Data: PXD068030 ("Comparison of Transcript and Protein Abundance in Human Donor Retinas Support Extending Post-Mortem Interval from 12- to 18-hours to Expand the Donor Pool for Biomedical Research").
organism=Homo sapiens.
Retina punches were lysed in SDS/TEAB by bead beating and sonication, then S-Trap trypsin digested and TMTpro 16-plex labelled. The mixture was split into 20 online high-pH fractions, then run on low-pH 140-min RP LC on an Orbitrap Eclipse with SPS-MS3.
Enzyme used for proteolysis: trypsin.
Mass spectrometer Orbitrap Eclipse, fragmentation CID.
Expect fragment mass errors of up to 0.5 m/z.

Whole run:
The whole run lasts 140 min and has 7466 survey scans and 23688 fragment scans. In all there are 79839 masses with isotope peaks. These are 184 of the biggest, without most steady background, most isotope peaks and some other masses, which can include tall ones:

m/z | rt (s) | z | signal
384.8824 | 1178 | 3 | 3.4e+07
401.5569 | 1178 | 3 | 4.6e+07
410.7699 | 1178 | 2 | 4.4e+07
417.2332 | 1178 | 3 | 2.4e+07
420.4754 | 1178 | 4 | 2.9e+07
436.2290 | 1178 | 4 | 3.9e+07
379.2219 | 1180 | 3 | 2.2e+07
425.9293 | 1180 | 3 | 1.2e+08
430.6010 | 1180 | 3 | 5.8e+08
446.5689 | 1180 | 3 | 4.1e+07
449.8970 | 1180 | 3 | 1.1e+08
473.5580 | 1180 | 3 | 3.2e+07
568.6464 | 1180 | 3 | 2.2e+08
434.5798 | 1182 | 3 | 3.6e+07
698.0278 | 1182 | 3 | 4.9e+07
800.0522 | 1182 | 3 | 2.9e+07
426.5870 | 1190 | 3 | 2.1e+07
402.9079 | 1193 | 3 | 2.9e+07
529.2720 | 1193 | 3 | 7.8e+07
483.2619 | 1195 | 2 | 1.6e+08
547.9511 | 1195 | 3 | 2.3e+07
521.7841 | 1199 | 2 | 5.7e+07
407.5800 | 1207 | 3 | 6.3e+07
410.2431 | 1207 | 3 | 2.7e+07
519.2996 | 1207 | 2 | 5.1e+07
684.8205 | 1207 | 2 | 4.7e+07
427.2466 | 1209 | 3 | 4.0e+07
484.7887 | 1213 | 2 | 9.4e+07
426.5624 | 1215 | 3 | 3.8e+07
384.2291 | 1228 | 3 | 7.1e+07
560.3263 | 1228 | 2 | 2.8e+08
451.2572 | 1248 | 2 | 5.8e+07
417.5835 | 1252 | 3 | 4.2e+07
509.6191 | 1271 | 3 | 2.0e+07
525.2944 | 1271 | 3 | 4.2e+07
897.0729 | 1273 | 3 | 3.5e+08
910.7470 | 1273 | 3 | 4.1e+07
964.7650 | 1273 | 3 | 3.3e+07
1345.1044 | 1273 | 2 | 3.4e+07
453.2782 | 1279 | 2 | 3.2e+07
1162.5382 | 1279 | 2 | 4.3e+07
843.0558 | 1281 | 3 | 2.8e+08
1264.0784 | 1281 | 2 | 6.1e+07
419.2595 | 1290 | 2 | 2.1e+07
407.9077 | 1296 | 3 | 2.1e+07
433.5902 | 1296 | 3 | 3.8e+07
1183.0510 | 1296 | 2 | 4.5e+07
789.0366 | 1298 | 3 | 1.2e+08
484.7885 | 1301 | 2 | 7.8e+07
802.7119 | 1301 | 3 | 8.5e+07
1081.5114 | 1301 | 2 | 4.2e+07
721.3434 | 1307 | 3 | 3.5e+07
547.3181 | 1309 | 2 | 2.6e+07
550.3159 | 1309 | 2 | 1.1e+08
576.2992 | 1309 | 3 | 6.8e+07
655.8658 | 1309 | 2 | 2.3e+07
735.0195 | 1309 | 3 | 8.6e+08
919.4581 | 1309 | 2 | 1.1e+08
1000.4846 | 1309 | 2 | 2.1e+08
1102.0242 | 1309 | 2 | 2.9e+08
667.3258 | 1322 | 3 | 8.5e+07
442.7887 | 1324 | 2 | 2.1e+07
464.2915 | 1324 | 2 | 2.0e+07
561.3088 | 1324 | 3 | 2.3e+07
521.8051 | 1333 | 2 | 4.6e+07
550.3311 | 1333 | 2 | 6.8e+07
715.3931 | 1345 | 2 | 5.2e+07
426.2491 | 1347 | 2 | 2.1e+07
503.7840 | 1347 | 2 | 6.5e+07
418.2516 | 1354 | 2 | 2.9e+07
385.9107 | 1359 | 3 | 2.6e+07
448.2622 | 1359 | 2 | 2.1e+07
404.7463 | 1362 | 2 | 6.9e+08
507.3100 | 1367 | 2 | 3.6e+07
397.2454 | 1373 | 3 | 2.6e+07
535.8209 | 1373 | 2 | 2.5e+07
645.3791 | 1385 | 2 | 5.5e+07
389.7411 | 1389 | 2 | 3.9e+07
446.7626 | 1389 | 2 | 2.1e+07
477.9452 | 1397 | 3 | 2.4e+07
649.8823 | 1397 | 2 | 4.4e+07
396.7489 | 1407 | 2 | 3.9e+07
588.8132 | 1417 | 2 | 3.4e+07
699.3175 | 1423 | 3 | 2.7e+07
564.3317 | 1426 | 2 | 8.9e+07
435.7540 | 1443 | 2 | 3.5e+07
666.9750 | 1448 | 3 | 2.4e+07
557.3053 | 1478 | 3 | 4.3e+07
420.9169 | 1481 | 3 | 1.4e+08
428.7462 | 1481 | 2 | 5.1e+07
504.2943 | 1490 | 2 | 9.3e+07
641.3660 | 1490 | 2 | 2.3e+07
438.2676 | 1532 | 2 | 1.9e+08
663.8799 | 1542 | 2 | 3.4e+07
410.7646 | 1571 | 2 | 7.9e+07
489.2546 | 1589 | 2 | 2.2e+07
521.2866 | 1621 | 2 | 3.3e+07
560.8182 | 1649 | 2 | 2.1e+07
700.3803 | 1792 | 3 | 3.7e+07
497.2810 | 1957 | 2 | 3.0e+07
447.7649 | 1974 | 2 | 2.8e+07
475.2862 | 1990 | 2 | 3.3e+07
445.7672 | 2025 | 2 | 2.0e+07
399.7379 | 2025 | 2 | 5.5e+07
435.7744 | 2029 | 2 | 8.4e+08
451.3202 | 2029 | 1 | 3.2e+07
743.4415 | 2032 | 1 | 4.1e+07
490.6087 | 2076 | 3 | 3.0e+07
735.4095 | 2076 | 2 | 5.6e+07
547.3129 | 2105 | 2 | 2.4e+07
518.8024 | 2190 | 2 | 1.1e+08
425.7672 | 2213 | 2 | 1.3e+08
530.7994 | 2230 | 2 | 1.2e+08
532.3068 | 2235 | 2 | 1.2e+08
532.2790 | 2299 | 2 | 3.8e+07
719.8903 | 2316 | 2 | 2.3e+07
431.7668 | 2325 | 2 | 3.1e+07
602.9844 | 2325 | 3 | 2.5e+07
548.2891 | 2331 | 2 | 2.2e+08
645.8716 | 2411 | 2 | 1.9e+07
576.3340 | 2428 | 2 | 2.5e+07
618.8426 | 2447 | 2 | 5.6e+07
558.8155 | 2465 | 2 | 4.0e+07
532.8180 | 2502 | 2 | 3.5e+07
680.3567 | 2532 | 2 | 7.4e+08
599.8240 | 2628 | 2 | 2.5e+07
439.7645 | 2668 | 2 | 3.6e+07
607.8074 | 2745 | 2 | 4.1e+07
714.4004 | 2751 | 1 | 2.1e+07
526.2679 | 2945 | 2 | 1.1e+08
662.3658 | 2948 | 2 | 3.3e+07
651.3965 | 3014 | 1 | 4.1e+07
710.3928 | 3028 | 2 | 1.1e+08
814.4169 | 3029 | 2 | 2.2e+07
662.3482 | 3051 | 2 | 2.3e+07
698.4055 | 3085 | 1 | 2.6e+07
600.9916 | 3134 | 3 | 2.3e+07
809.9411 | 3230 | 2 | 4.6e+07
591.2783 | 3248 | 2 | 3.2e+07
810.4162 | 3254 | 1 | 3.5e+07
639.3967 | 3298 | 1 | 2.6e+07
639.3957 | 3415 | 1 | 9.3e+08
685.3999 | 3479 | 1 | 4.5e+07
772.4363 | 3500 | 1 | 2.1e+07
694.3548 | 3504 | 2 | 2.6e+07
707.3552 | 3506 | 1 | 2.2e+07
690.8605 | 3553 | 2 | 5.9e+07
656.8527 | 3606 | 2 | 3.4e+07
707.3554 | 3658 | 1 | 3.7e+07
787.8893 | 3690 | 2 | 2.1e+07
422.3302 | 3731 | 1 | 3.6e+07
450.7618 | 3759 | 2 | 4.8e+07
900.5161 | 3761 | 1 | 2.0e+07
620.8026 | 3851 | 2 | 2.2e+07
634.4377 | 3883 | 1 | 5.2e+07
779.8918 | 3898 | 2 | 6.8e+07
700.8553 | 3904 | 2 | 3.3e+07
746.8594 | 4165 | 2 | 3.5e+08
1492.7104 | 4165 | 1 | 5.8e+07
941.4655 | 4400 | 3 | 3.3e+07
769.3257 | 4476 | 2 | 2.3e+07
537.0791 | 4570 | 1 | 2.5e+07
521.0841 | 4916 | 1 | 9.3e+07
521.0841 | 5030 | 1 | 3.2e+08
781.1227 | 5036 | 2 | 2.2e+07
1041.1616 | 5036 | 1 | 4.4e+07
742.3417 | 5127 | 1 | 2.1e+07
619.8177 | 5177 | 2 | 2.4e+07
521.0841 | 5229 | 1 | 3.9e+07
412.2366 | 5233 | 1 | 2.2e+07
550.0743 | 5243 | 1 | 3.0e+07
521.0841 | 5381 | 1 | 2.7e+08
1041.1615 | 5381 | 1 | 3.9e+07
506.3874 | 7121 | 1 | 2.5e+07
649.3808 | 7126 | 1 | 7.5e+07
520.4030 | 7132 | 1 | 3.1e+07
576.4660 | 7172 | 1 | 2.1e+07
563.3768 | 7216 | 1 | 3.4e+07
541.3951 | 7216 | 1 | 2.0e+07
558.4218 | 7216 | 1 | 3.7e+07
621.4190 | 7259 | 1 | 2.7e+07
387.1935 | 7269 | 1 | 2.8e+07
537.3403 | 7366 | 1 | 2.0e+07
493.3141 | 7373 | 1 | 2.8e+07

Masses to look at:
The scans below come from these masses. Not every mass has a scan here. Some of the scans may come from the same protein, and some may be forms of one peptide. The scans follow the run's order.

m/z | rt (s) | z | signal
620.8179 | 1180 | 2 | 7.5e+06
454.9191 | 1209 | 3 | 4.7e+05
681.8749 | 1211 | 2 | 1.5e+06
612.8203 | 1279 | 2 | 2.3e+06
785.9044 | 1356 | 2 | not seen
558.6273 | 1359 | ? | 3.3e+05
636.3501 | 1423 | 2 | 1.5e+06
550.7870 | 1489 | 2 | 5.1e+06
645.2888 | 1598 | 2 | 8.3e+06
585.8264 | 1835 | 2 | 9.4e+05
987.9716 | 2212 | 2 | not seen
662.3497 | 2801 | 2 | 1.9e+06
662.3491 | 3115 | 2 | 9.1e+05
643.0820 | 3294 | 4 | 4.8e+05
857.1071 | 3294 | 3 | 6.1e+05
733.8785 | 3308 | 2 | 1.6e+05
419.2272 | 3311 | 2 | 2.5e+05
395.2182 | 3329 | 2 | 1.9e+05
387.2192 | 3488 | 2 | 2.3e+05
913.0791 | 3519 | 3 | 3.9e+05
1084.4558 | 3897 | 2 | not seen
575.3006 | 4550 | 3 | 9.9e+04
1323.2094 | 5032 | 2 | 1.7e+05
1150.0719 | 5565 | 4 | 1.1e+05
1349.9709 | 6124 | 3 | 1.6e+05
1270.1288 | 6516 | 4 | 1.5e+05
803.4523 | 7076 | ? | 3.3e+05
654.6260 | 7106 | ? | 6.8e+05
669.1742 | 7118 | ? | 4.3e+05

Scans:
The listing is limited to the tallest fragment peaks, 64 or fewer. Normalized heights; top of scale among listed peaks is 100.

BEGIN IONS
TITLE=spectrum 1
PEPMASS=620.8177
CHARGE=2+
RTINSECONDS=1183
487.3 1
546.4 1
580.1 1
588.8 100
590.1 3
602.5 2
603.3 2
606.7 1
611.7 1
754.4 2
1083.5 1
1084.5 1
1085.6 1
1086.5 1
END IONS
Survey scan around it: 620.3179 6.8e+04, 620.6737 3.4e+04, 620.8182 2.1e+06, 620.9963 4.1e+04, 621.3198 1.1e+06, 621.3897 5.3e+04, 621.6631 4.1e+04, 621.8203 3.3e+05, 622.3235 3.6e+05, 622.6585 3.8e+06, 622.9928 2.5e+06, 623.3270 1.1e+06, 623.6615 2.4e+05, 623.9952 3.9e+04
Sequence: (+304.21)-QM(+15.99)SSPQSR, probability 0.90
Fragment matches: 754.4 b4

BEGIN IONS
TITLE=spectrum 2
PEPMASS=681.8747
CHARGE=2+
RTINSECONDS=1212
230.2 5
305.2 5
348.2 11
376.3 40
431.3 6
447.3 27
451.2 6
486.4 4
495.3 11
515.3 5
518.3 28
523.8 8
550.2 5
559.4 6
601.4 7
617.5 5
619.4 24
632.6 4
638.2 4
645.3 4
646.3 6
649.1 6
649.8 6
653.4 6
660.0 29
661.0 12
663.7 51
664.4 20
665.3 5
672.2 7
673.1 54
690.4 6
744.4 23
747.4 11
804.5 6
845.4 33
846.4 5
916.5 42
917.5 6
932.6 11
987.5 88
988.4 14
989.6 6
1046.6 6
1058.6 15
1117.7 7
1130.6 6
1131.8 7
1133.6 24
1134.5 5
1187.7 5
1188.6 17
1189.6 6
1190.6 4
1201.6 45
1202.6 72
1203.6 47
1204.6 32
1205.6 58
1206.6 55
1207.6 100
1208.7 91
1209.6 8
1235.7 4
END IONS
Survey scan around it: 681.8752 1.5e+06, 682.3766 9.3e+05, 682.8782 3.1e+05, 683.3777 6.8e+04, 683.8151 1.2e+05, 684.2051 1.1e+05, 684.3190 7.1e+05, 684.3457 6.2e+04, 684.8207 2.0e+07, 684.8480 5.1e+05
Sequence: (+304.21)-AAATAGGQGGAAR, probability 0.99
Fragment matches: 431.3 y5, 559.4 y6, 744.4 y9, 845.4 y10, 916.5 y11, 987.5 y12, 376.3 b1, 447.3 b2, 518.3 b3, 619.4 b4, 690.4 b5, 747.4 b6, 804.5 b7, 932.6 b8, 989.6 b9, 1046.6 b10, 1117.7 b11, 1188.6 b12, 601.4 b4-H2O, 348.2 a1, 673.1 p-H2O++, 846.4 y10 M+1, 917.5 y11 M+1, 988.4 y12 M+1, 1189.6 b12 M+1

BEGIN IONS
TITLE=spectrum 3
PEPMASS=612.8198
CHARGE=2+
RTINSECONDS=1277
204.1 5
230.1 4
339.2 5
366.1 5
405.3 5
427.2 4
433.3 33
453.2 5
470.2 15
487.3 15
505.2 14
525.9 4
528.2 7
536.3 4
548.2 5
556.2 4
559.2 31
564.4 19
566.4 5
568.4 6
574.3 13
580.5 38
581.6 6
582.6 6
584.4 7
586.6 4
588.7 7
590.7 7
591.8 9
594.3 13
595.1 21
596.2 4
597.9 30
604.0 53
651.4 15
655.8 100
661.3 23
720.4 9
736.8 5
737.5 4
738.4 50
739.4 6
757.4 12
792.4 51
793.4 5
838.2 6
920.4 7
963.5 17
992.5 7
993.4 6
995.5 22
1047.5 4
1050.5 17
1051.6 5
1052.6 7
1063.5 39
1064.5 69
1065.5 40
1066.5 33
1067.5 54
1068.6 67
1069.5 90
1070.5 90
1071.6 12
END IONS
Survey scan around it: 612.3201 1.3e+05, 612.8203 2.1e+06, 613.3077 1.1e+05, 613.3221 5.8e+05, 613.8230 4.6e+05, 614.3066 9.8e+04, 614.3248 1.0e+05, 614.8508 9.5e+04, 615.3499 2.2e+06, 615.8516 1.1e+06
Sequence: (+304.21)-QMSSPQSR, probability 0.99
Fragment matches: 487.3 y4, 574.3 y5, 661.3 y6, 792.4 y7, 433.3 b1, 564.4 b2, 651.4 b3, 738.4 b4, 963.5 b6, 1050.5 b7, 470.2 y4-NH3, 556.2 y5-H2O, 720.4 b4-H2O, 405.3 a1, 536.3 a2, 604.0 p-H2O++, 739.4 b4 M+1, 793.4 y7 M+1, 1051.6 b7 M+1

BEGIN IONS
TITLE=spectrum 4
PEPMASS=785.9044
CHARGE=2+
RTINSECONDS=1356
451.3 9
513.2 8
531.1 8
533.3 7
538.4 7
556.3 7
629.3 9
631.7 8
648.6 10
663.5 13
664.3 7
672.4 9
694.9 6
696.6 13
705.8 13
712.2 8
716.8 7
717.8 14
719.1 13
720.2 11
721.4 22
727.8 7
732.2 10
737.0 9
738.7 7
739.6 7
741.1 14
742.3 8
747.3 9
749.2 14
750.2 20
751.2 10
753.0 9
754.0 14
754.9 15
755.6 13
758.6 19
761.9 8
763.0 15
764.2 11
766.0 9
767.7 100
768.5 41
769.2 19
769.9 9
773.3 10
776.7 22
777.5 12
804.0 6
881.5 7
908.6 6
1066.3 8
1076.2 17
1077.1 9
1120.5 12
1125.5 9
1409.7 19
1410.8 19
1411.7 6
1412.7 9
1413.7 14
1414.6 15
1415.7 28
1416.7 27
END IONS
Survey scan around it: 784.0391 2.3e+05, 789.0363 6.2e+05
Sequence: (+304.21)-NSSSSTIGSPSSR, probability 0.50
Fragment matches: 533.3 y5, 767.7 b5, 1125.5 b9, 663.5 b4-NH3, 749.2 b5-H2O, 664.3 b4-NH3 M+1

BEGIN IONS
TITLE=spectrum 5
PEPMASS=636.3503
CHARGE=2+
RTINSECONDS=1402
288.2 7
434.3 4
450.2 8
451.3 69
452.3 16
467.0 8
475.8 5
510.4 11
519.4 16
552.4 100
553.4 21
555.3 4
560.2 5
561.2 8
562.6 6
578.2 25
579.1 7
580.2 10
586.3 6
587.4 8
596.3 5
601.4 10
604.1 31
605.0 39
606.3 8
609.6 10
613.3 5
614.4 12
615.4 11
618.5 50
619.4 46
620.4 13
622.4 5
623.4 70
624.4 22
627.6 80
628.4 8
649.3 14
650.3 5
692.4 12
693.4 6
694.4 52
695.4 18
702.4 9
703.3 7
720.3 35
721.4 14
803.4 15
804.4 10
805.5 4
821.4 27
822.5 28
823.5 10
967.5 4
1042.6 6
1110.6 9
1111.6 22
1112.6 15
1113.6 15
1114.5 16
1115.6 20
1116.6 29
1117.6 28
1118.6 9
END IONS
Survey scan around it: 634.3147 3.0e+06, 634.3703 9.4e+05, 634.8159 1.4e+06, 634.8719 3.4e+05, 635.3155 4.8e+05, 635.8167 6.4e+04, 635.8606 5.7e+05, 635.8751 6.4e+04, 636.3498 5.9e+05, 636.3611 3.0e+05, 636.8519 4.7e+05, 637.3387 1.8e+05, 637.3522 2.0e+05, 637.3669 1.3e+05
Sequence: FSSQQAATK(+304.21), probability 0.99
Fragment matches: 451.3 y1, 552.4 y2, 623.4 y3, 694.4 y4, 822.5 y5, 475.8 y6++, 519.4 y7++, 450.2 b4, 578.2 b5, 649.3 b6, 720.3 b7, 821.4 b8, 434.3 y1-NH3, 606.3 y3-NH3, 560.2 b5-H2O, 561.2 b5-NH3, 702.4 b7-H2O, 803.4 b8-H2O, 692.4 a7, 627.6 p-H2O++, 452.3 y1 M+1, 553.4 y2 M+1, 579.1 b5 M+1, 624.4 y3 M+1, 650.3 b6 M+1, 695.4 y4 M+1, 721.4 b7 M+1, 823.5 y5 M+1

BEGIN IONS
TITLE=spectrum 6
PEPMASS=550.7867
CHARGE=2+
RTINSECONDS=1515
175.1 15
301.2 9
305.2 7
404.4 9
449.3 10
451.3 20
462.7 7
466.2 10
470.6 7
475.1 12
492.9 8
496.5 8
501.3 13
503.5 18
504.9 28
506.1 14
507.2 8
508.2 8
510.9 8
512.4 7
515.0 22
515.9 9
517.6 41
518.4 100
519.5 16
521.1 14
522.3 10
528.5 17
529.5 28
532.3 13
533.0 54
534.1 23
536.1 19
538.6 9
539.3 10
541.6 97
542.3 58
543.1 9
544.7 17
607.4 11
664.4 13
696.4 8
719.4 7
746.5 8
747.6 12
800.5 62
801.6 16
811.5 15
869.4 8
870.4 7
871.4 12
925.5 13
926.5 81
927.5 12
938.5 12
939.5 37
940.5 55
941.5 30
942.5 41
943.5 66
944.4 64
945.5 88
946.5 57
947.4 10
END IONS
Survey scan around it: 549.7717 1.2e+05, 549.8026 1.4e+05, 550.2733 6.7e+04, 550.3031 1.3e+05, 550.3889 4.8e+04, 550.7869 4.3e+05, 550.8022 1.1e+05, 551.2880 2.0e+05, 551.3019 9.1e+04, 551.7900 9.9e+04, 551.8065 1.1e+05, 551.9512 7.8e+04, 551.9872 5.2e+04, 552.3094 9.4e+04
Sequence: (+304.21)-GSSAGFDR, probability 0.75
Fragment matches: 175.1 y1, 449.3 b2, 536.1 b3, 607.4 b4, 664.4 b5, 811.5 b6, 926.5 b7, 518.4 b3-H2O, 508.2 a3, 541.6 p-H2O++, 519.5 b3-H2O M+1, 927.5 b7 M+1

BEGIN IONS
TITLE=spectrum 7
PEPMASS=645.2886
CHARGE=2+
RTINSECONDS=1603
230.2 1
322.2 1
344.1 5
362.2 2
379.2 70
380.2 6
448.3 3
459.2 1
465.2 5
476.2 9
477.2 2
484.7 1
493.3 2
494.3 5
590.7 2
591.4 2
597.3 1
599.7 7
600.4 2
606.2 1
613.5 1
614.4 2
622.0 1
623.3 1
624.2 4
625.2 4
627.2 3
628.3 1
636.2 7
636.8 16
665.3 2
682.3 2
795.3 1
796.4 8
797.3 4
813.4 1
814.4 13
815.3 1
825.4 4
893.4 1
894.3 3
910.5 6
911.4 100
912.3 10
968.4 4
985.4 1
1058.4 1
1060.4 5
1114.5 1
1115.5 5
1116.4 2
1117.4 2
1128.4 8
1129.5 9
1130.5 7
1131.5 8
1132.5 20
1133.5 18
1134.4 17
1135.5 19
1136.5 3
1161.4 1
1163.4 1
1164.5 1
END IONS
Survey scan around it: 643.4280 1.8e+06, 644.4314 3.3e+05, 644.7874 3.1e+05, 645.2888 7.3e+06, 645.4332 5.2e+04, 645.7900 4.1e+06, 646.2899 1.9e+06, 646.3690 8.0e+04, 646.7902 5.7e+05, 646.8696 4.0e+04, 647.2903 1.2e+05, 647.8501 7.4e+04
Sequence: (+304.21)-C(+57.02)C(+57.02)GNN(+0.98)GFR, probability 0.99
Fragment matches: 322.2 y2, 379.2 y3, 494.3 y4, 825.4 y7, 465.2 b1, 682.3 b3, 796.4 b4, 911.4 b5, 968.4 b6, 1115.5 b7, 476.2 y4-H2O, 894.3 b5-NH3, 636.2 p-H2O++, 380.2 y3 M+1, 797.3 b4 M+1, 912.3 b5 M+1, 1116.4 b7 M+1

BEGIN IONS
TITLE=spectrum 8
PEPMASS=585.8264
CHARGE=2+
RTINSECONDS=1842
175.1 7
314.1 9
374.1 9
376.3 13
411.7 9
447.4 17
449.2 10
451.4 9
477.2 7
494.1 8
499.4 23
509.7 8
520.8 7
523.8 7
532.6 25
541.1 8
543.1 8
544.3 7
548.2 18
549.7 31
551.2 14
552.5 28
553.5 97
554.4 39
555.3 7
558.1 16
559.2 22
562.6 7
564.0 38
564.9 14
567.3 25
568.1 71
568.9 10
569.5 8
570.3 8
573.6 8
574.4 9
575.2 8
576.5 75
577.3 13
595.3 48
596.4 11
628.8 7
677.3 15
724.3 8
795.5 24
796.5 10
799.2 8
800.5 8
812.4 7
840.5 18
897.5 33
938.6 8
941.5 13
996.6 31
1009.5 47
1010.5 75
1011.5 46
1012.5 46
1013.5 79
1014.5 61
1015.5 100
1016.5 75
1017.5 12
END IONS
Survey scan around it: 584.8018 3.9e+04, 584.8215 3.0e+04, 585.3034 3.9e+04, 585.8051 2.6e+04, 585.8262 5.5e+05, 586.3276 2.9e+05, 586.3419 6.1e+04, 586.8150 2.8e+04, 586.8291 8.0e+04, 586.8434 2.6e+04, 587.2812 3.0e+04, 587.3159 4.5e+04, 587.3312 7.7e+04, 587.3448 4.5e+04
Sequence: (+304.21)-AAETYGVR, probability 0.99
Fragment matches: 175.1 y1, 595.3 y5, 724.3 y6, 795.5 y7, 376.3 b1, 447.4 b2, 677.3 b4, 840.5 b5, 897.5 b6, 996.6 b7, 314.1 y3-NH3, 477.2 y4-NH3, 596.4 y5 M+1, 796.5 y7 M+1

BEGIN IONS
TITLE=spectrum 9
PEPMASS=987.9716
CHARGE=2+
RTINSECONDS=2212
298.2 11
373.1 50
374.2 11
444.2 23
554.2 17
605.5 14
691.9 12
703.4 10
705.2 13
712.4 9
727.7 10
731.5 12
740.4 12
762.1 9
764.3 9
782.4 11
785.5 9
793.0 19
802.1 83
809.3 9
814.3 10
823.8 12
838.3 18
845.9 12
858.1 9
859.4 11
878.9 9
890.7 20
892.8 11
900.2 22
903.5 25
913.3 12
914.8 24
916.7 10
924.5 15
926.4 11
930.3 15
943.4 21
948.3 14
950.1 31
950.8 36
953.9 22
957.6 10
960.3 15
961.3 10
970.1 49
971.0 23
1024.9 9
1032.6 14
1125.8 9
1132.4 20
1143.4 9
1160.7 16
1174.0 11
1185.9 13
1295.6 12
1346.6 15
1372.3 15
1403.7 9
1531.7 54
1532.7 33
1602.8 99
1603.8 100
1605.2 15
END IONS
Sequence: (+304.21)-GNQVEAEGADAGQAPEAG, probability 0.99
Fragment matches: 373.1 y4, 444.2 y5, 943.4 y11, 1143.4 y13, 703.4 b4, 903.5 b6, 1032.6 b7, 1160.7 b9, 1346.6 b11, 1403.7 b12, 1531.7 b13, 1602.8 b14, 554.2 y6-H2O, 926.4 y11-NH3, 374.2 y4 M+1, 1532.7 b13 M+1, 1603.8 b14 M+1

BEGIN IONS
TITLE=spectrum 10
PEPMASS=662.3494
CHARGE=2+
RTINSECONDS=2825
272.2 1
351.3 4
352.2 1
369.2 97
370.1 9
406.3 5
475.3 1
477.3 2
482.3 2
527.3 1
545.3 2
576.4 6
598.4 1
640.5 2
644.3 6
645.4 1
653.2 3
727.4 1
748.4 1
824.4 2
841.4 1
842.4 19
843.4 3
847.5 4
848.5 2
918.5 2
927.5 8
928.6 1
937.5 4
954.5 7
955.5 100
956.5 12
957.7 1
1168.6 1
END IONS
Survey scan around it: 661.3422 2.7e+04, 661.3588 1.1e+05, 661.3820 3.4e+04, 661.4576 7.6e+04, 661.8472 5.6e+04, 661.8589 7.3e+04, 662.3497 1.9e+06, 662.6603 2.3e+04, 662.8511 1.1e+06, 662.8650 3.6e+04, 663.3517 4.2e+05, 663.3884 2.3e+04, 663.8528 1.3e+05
Sequence: (+304.21)-TETTMSPPR, probability 0.85
Fragment matches: 272.2 y2, 369.2 y3, 406.3 b1, 955.5 b6, 351.3 y3-H2O, 937.5 b6-H2O, 927.5 a6, 653.2 p-H2O++, 370.1 y3 M+1, 956.5 b6 M+1

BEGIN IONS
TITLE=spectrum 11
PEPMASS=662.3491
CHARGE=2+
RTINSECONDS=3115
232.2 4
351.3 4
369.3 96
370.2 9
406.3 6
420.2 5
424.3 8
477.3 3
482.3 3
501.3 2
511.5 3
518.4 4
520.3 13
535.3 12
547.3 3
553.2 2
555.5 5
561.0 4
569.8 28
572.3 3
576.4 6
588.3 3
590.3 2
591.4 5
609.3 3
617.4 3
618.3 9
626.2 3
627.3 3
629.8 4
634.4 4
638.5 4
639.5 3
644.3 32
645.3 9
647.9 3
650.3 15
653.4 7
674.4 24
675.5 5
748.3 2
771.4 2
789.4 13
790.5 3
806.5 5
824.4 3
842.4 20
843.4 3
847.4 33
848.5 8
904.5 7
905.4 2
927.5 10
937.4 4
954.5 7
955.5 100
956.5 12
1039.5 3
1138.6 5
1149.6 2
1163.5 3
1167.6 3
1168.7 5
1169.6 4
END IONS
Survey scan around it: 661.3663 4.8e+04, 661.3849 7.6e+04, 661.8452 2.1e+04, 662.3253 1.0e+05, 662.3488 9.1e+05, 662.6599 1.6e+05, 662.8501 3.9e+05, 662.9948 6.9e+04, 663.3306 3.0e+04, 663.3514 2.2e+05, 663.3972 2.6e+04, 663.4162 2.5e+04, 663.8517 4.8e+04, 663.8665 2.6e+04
The same precursor as scan 10, but 5 min later. The peaks in common include that scan's b1, b6 and y3.
Sequence: (+304.21)-TETTMSPPR, probability 0.80; alternatively (+304.21)-TETTSMPPR, probability 0.05
Two adjacent residues could be the other way round.
Fragment matches, taking the likeliest candidate: 369.3 y3, 789.4 y7, 406.3 b1, 535.3 b2, 955.5 b6, 1149.6 b8, 351.3 y3-H2O, 771.4 y7-H2O, 618.3 b3-H2O, 937.4 b6-H2O, 927.5 a6, 653.4 p-H2O++, 370.2 y3 M+1, 790.5 y7 M+1, 956.5 b6 M+1

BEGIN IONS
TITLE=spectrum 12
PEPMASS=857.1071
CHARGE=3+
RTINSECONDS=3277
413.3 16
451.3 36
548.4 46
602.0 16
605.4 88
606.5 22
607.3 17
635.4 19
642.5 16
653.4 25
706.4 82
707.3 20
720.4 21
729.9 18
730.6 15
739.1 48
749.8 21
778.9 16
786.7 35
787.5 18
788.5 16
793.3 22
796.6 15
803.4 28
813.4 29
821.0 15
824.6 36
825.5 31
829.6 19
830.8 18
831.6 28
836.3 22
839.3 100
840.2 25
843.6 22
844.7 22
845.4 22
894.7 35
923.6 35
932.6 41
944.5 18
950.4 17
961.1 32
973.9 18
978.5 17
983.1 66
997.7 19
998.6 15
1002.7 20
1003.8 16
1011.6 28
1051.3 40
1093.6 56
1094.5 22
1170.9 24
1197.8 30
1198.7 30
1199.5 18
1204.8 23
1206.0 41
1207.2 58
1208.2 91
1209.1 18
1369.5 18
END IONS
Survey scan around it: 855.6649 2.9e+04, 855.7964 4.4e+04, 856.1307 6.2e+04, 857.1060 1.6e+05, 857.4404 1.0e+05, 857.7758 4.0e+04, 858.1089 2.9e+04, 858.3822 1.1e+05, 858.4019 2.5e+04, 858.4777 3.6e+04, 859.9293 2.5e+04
Sequence: (+304.21)-SQSLEEDFEGQATHTGPK(+304.21), probability 0.99
Fragment matches: 451.3 y1, 548.4 y2, 605.4 y3, 706.4 y4, 843.6 y5, 944.5 y6, 739.1 y11++, 796.6 y12++, 720.4 b4, 978.5 b6, 1093.6 b7, 1369.5 b9, 813.4 b12++, 932.6 b14++, 983.1 b15++, 1011.6 b16++, 923.6 b14-H2O++, 606.5 y3 M+1, 707.3 y4 M+1, 1094.5 b7 M+1

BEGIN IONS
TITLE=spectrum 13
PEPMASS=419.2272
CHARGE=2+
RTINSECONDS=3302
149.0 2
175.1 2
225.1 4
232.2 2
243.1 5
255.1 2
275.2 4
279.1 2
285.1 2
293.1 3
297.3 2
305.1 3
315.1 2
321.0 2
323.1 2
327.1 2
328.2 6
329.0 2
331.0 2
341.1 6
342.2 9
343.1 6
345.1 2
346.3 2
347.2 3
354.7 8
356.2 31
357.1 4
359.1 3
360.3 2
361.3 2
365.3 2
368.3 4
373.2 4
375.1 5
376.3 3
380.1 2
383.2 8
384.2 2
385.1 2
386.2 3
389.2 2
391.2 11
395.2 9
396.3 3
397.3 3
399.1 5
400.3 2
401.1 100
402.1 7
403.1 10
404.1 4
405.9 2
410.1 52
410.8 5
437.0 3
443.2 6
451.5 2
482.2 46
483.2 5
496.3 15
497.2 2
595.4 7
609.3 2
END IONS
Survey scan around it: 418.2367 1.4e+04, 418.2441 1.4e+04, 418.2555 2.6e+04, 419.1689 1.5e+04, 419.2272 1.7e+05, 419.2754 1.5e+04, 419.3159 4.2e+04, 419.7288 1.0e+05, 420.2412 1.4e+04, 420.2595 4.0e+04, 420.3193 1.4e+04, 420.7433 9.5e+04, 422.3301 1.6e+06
Sequence: (+42.01)-SLLGSYR, probability 0.40
Fragment matches: 175.1 y1, 482.2 y4, 595.4 y5, 243.1 b2, 356.2 b3, 225.1 b2-H2O, 395.2 b4-H2O, 328.2 a3, 410.1 p-H2O++, 357.1 b3 M+1, 396.3 b4-H2O M+1, 483.2 y4 M+1

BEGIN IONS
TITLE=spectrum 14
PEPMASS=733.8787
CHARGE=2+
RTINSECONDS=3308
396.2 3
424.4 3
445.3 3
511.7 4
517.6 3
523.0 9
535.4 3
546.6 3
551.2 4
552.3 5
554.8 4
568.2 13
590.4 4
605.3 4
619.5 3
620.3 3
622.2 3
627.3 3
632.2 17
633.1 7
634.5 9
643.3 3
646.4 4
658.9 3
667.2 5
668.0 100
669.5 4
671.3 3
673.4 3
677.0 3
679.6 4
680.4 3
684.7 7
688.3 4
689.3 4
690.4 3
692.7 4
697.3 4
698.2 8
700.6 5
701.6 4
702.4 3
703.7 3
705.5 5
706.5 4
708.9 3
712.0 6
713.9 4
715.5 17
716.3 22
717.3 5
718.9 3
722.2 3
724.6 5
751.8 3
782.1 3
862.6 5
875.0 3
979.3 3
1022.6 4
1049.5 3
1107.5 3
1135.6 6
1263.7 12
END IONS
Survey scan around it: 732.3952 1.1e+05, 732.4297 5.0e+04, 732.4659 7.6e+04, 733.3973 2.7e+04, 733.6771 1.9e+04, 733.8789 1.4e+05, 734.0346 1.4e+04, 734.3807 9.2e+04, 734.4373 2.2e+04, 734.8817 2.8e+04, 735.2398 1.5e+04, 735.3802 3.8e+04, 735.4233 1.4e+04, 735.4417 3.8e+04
Sequence: (+304.21)-LVESEC(+57.02)LQAN, probability 0.99
Fragment matches: 445.3 y4, 605.3 y5, 1049.5 y9, 517.6 b2, 646.4 b3, 862.6 b5, 1022.6 b6, 1135.6 b7, 1263.7 b8, 716.3 y6-H2O, 715.5 b4-H2O, 705.5 a4

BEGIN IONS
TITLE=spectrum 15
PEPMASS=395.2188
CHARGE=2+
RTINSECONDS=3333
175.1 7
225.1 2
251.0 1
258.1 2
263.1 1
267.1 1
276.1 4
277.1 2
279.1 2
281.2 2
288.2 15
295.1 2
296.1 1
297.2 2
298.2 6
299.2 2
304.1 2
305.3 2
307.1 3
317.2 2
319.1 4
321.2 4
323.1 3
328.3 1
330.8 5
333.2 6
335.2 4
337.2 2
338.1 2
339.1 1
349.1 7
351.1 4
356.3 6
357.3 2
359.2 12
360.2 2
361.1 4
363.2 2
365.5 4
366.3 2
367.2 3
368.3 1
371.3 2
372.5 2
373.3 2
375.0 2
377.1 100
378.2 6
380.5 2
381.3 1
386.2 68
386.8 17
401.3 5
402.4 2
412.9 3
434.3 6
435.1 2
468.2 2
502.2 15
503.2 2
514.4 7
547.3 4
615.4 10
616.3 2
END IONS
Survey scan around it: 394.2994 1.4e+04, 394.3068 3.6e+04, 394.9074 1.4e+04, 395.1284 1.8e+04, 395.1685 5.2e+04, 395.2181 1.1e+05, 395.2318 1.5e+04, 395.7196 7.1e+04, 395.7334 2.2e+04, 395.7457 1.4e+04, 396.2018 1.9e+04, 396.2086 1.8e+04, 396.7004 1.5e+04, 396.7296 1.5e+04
Sequence: unidentified

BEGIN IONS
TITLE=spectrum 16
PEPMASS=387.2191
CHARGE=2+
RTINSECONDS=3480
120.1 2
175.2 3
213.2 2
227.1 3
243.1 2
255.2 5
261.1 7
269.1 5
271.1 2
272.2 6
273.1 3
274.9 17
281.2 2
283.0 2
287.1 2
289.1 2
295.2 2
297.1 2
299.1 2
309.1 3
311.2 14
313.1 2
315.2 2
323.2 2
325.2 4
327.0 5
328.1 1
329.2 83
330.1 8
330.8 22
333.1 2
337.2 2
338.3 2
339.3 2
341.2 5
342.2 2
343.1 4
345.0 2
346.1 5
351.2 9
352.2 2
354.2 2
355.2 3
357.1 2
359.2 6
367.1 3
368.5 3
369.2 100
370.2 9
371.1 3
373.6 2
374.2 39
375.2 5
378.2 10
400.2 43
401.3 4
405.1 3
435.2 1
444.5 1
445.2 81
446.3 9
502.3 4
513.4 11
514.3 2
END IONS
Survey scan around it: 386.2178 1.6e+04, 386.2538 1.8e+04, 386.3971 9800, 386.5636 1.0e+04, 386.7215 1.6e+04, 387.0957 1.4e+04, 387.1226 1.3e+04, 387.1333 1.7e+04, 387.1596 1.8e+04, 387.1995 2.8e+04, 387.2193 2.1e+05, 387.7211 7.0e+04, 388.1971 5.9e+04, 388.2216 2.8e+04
Sequence: (+42.01)-AFLAGPR, probability 0.99
Fragment matches: 175.2 y1, 272.2 y2, 329.2 y3, 400.2 y4, 513.4 y5, 330.8 y6++, 261.1 b2, 374.2 b3, 445.2 b4, 502.3 b5, 255.2 y2-NH3, 311.2 y3-H2O, 346.1 a3, 378.2 p-H2O++, 375.2 b3 M+1, 401.3 y4 M+1, 446.3 b4 M+1, 514.3 y5 M+1

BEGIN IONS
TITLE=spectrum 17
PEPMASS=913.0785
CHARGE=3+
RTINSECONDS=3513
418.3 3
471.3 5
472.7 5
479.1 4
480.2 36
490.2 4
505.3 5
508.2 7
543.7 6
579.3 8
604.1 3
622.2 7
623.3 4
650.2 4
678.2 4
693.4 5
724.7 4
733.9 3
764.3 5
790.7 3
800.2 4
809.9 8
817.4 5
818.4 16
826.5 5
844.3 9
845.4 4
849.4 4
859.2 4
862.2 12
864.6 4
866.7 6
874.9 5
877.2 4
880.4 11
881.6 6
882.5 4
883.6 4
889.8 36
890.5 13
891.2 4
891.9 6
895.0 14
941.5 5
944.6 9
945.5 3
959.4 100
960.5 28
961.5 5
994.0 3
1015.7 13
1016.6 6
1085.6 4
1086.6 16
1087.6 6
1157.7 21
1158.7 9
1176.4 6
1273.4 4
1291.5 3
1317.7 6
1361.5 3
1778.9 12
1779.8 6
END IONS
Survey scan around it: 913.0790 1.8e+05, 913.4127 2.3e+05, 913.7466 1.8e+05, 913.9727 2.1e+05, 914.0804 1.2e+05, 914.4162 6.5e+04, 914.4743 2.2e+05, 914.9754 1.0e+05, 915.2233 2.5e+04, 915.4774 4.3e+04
Sequence: (+304.21)-LSPENVAAAC(+57.02)EDGC(+57.02)PPDC(+57.02)DSLR, probability 0.99
Fragment matches: 490.2 y4, 650.2 y5, 959.4 y8, 480.2 y8++, 1176.4 y10, 1291.5 y11, 826.5 y14++, 418.3 b1, 505.3 b2, 944.6 b6, 1015.7 b7, 1086.6 b8, 1157.7 b9, 579.3 b9++, 1317.7 b10, 809.9 b13++, 1778.9 b14, 889.8 b14++, 941.5 y8-H2O, 862.2 y7 or y15++, 945.5 b6 M+1, 960.5 y8 M+1, 1016.6 b7 M+1, 1087.6 b8 M+1, 1158.7 b9 M+1, 1779.8 b14 M+1

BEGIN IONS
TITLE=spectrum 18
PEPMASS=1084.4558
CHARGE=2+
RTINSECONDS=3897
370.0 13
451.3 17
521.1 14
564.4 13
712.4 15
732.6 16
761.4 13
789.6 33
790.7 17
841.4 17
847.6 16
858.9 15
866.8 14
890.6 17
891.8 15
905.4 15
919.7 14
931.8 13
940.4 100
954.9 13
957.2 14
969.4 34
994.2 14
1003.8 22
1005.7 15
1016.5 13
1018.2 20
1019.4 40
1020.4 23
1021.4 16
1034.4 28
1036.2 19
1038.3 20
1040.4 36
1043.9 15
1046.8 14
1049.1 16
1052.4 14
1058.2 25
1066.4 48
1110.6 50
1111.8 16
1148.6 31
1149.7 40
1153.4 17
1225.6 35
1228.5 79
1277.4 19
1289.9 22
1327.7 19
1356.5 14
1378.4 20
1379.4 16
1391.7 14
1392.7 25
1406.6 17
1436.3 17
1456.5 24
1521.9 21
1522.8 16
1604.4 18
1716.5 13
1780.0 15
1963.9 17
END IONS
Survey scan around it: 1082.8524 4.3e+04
Sequence: (+304.21)-DYEEVGIDSYEDEDEG, probability 0.85
Fragment matches: 564.4 y5, 1058.2 y9, 1228.5 y11, 1327.7 y12, 1456.5 y13, 712.4 b3, 841.4 b4, 940.4 b5, 1110.6 b7, 1225.6 b8, 1963.9 b14, 1153.4 y10-H2O, 969.4 a6, 1111.8 b7 M+1

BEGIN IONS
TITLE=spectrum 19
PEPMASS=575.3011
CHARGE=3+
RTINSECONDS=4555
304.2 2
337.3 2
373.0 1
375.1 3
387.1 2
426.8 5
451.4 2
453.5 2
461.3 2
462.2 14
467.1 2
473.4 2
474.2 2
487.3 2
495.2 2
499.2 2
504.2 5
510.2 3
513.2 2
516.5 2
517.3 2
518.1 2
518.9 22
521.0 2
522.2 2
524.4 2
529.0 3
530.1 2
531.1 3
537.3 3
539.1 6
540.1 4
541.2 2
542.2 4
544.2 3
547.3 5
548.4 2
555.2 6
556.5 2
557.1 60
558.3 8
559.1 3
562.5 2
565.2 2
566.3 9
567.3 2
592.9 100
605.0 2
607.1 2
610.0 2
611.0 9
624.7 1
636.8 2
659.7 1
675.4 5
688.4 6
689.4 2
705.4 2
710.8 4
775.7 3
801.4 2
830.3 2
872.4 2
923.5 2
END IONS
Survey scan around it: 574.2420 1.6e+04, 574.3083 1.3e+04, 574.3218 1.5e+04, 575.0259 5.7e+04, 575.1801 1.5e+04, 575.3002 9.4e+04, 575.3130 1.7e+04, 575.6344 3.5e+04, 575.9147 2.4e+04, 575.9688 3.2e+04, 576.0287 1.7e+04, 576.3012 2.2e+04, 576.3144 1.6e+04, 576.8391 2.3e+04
Sequence: (+304.21)-EAEAM(+15.99)ALLAEAER, probability 0.99
Fragment matches: 304.2 y2, 375.1 y3, 504.2 y4, 688.4 y6, 705.4 b4, 462.2 b6++, 518.9 b7++, 557.1 y5-H2O, 566.3 b8-H2O++, 689.4 y6 M+1

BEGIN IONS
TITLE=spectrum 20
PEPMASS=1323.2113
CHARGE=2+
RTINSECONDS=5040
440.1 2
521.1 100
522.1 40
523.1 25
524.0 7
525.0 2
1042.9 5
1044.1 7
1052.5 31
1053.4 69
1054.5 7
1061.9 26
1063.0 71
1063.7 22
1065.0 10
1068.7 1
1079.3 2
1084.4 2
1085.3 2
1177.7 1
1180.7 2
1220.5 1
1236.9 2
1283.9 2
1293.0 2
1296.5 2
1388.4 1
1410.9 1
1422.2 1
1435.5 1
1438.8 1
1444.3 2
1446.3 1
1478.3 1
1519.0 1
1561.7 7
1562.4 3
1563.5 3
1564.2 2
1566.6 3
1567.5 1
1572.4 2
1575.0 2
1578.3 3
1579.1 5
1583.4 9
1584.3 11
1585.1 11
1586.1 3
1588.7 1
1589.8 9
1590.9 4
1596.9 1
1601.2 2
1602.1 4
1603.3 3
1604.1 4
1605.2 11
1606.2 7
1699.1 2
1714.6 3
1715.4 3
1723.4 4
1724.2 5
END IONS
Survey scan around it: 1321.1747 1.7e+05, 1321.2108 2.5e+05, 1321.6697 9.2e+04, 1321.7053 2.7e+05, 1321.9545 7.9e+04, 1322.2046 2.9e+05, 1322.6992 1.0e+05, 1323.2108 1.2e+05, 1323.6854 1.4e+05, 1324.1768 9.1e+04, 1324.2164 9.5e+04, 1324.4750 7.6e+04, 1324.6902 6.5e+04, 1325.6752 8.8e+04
Sequence: (+304.21)-QVIC(+57.02)LSGDDSSTC(+57.02)IGILAK(+304.21), probability 0.50
Fragment matches: no ion series assigned

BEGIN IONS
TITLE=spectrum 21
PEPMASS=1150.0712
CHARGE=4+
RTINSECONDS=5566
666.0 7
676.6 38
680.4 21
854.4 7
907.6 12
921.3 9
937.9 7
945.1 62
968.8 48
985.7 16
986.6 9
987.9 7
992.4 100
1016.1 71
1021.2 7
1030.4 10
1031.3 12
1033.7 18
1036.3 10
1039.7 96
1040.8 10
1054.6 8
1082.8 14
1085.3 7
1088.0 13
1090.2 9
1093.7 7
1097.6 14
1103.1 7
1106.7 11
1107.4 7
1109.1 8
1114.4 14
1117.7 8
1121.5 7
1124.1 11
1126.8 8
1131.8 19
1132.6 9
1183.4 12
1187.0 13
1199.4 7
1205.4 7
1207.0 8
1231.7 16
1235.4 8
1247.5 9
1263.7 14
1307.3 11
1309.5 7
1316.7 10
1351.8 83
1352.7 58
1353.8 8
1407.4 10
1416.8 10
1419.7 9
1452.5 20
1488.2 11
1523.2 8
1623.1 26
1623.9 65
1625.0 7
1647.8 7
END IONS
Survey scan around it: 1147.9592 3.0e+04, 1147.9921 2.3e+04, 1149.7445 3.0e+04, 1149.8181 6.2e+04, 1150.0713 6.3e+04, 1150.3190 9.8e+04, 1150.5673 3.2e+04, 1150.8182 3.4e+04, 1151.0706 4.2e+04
Sequence: (+304.21)-VDIDEFDENK(+304.21)FVDEQEEAAAAAAEPGPDPSEVDGLLR as its M+1 isotope, probability 0.65
Fragment matches: 985.7 y9, 1351.8 y13, 676.6 y13++, 1623.1 y16, 907.6 b10++, 1416.8 b19++, 1452.5 b20++, 1488.2 b21++, 986.6 y9 M+1, 1352.7 y13 M+1

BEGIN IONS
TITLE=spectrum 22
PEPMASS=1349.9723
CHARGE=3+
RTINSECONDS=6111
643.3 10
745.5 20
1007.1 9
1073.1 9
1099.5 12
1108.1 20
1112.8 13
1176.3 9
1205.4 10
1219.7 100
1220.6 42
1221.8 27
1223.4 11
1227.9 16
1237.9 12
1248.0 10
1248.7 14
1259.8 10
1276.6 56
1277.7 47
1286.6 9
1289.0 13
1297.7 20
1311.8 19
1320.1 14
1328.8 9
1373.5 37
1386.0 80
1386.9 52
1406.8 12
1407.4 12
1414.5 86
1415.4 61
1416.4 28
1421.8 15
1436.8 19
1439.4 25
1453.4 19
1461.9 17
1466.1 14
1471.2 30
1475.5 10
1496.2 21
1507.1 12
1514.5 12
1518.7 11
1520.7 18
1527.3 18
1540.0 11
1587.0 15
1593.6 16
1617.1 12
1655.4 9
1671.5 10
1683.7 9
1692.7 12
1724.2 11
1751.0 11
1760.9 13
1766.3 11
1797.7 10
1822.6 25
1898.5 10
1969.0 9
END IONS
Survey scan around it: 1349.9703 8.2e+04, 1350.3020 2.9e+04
Sequence: (+304.21)-EESLEDVLGPPPDNDDVVNDFDIEDEVVEVENR as its M+2 isotope, probability 0.35; alternatively (+304.21)-EESLEDVLGPPPDNDDVVNDFDIEDEVVEVEN(+0.98)R as its M+1 isotope, probability 0.15; alternatively (+304.21)-EESLEDVLGPPPDNDDVVN(+0.98)DFDIEDEVVEVENR as its M+1 isotope, probability 0.05
The 1 Da shift has two readings: isotope or deamidation.
Fragment matches, taking the likeliest candidate: 745.5 y6, 1289.0 y22++, 1386.0 y24++, 1414.5 y25++, 1219.7 b8, 1276.6 b9, 1373.5 b10, 1227.9 b20++, 1248.7 a9, 1220.6 b8 M+1, 1277.7 b9 M+1

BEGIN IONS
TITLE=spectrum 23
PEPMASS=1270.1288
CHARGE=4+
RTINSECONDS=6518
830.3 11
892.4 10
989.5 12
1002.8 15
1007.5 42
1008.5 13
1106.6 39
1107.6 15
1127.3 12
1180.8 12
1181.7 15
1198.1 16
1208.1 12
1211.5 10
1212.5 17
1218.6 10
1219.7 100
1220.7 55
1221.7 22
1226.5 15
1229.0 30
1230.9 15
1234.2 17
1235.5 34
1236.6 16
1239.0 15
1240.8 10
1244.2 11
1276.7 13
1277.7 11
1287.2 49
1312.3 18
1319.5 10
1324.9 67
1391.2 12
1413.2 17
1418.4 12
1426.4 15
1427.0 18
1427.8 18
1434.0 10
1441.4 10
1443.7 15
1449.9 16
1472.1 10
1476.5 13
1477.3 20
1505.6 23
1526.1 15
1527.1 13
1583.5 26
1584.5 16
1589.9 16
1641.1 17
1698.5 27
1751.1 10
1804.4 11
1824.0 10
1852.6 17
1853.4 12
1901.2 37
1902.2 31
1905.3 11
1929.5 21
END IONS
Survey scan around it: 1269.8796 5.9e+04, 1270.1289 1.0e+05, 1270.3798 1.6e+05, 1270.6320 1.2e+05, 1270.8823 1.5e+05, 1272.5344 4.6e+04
Sequence: (+304.21)-EESLEDVLGPPPDNDDVVNDFDIEDEVVEVENREENLLK(+304.21) as its M+1 isotope, probability 0.65; alternatively (+304.21)-EESLEDVLGPPPDNDDVVNDFDIEDEVVEVENREEN(+0.98)LLK(+304.21), probability 0.10; alternatively (+304.21)-EESLEDVLGPPPDNDDVVNDFDIEDEVVEVEN(+0.98)REENLLK(+304.21), probability 0.05
The 1 Da shift has two readings: isotope or deamidation.
Fragment matches, taking the likeliest candidate: 1002.8 y14++, 1312.3 y19++, 1427.0 y21++, 1526.1 y23++, 1583.5 y24++, 1641.1 y25++, 1852.6 y29++, 1235.5 y29+++, 1901.2 y30++, 1929.5 y31++, 1505.6 y37+++, 892.4 b5, 1007.5 b6, 1106.6 b7, 1219.7 b8, 1276.7 b9, 989.5 b6-H2O, 1218.6 b20-H2O++, 1476.5 y22++ or y36+++, 1008.5 b6 M+1, 1107.6 b7 M+1, 1220.7 b8 M+1, 1277.7 b9 M+1

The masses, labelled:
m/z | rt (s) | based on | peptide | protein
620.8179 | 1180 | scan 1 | (+304.21)-QM(+15.99)SSPQSR | PDC
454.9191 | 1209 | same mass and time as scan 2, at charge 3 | (+304.21)-AAATAGGQGGAAR | TUB
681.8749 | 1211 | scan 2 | (+304.21)-AAATAGGQGGAAR | TUB
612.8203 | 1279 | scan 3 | (+304.21)-QMSSPQSR | PDC
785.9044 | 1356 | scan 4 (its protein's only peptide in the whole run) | (+304.21)-NSSSSTIGSPSSR (uncertain) | VPS13D, if the peptide is right (rests on one peptide)
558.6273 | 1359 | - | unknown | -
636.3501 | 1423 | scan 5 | FSSQQAATK(+304.21) | PSIP1
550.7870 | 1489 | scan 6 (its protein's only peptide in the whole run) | (+304.21)-GSSAGFDR (uncertain) | PSMA6, if the peptide is right (rests on one peptide)
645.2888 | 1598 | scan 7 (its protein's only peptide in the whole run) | (+304.21)-C(+57.02)C(+57.02)GNN(+0.98)GFR | PRPH2 (rests on one peptide)
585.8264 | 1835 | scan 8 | (+304.21)-AAETYGVR | TAGLN3
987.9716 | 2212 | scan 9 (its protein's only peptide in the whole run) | (+304.21)-GNQVEAEGADAGQAPEAG | PRPH2 (rests on one peptide)
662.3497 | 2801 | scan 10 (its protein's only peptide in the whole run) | (+304.21)-TETTMSPPR | ZNF646 (rests on one peptide)
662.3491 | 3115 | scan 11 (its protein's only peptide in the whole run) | (+304.21)-TETTMSPPR (uncertain) | ZNF646, if the peptide is right (rests on one peptide)
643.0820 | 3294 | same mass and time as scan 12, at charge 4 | (+304.21)-SQSLEEDFEGQATHTGPK(+304.21) | PDC
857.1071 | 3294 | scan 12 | (+304.21)-SQSLEEDFEGQATHTGPK(+304.21) | PDC
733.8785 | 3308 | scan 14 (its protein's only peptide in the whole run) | (+304.21)-LVESEC(+57.02)LQAN | TXNDC17 (rests on one peptide)
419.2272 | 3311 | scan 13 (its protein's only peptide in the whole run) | (+42.01)-SLLGSYR (only a guess) | DNAJC6, if the peptide is right (rests on one peptide)
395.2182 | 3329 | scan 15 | unknown | -
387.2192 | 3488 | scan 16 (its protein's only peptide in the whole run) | (+42.01)-AFLAGPR | PAQR4 (rests on one peptide)
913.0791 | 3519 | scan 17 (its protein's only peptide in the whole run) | (+304.21)-LSPENVAAAC(+57.02)EDGC(+57.02)PPDC(+57.02)DSLR | PDE6B (rests on one peptide)
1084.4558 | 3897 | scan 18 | (+304.21)-DYEEVGIDSYEDEDEG | TUBA4A
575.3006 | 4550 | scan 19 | (+304.21)-EAEAM(+15.99)ALLAEAER | NAPA
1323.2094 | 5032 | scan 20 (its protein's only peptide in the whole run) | (+304.21)-QVIC(+57.02)LSGDDSSTC(+57.02)IGILAK(+304.21) (only a guess) | EDC4, if the peptide is right (rests on one peptide)
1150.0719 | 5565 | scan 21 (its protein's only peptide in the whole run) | (+304.21)-VDIDEFDENK(+304.21)FVDEQEEAAAAAAEPGPDPSEVDGLLR as its M+1 isotope (uncertain) | ARPC5L, if the peptide is right (rests on one peptide)
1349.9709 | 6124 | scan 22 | (+304.21)-EESLEDVLGPPPDNDDVVNDFDIEDEVVEVENR as its M+2 isotope (only a guess) | UBLCP1, if the peptide is right
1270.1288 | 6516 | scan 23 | (+304.21)-EESLEDVLGPPPDNDDVVNDFDIEDEVVEVENREENLLK(+304.21) as its M+1 isotope (uncertain) | UBLCP1
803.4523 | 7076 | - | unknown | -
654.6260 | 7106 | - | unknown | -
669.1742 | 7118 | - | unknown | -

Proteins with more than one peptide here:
- Scans 1, 3 and 12: 2 peptides of Phosducin (PDC, P20941). These scans cover residues 6-23 and 52-59 of its 246 residues.
- Scans 7 and 9: 2 peptides of Peripherin-2 (PRPH2, P23942). These scans cover residues 165-172 and 329-346 of its 346 residues.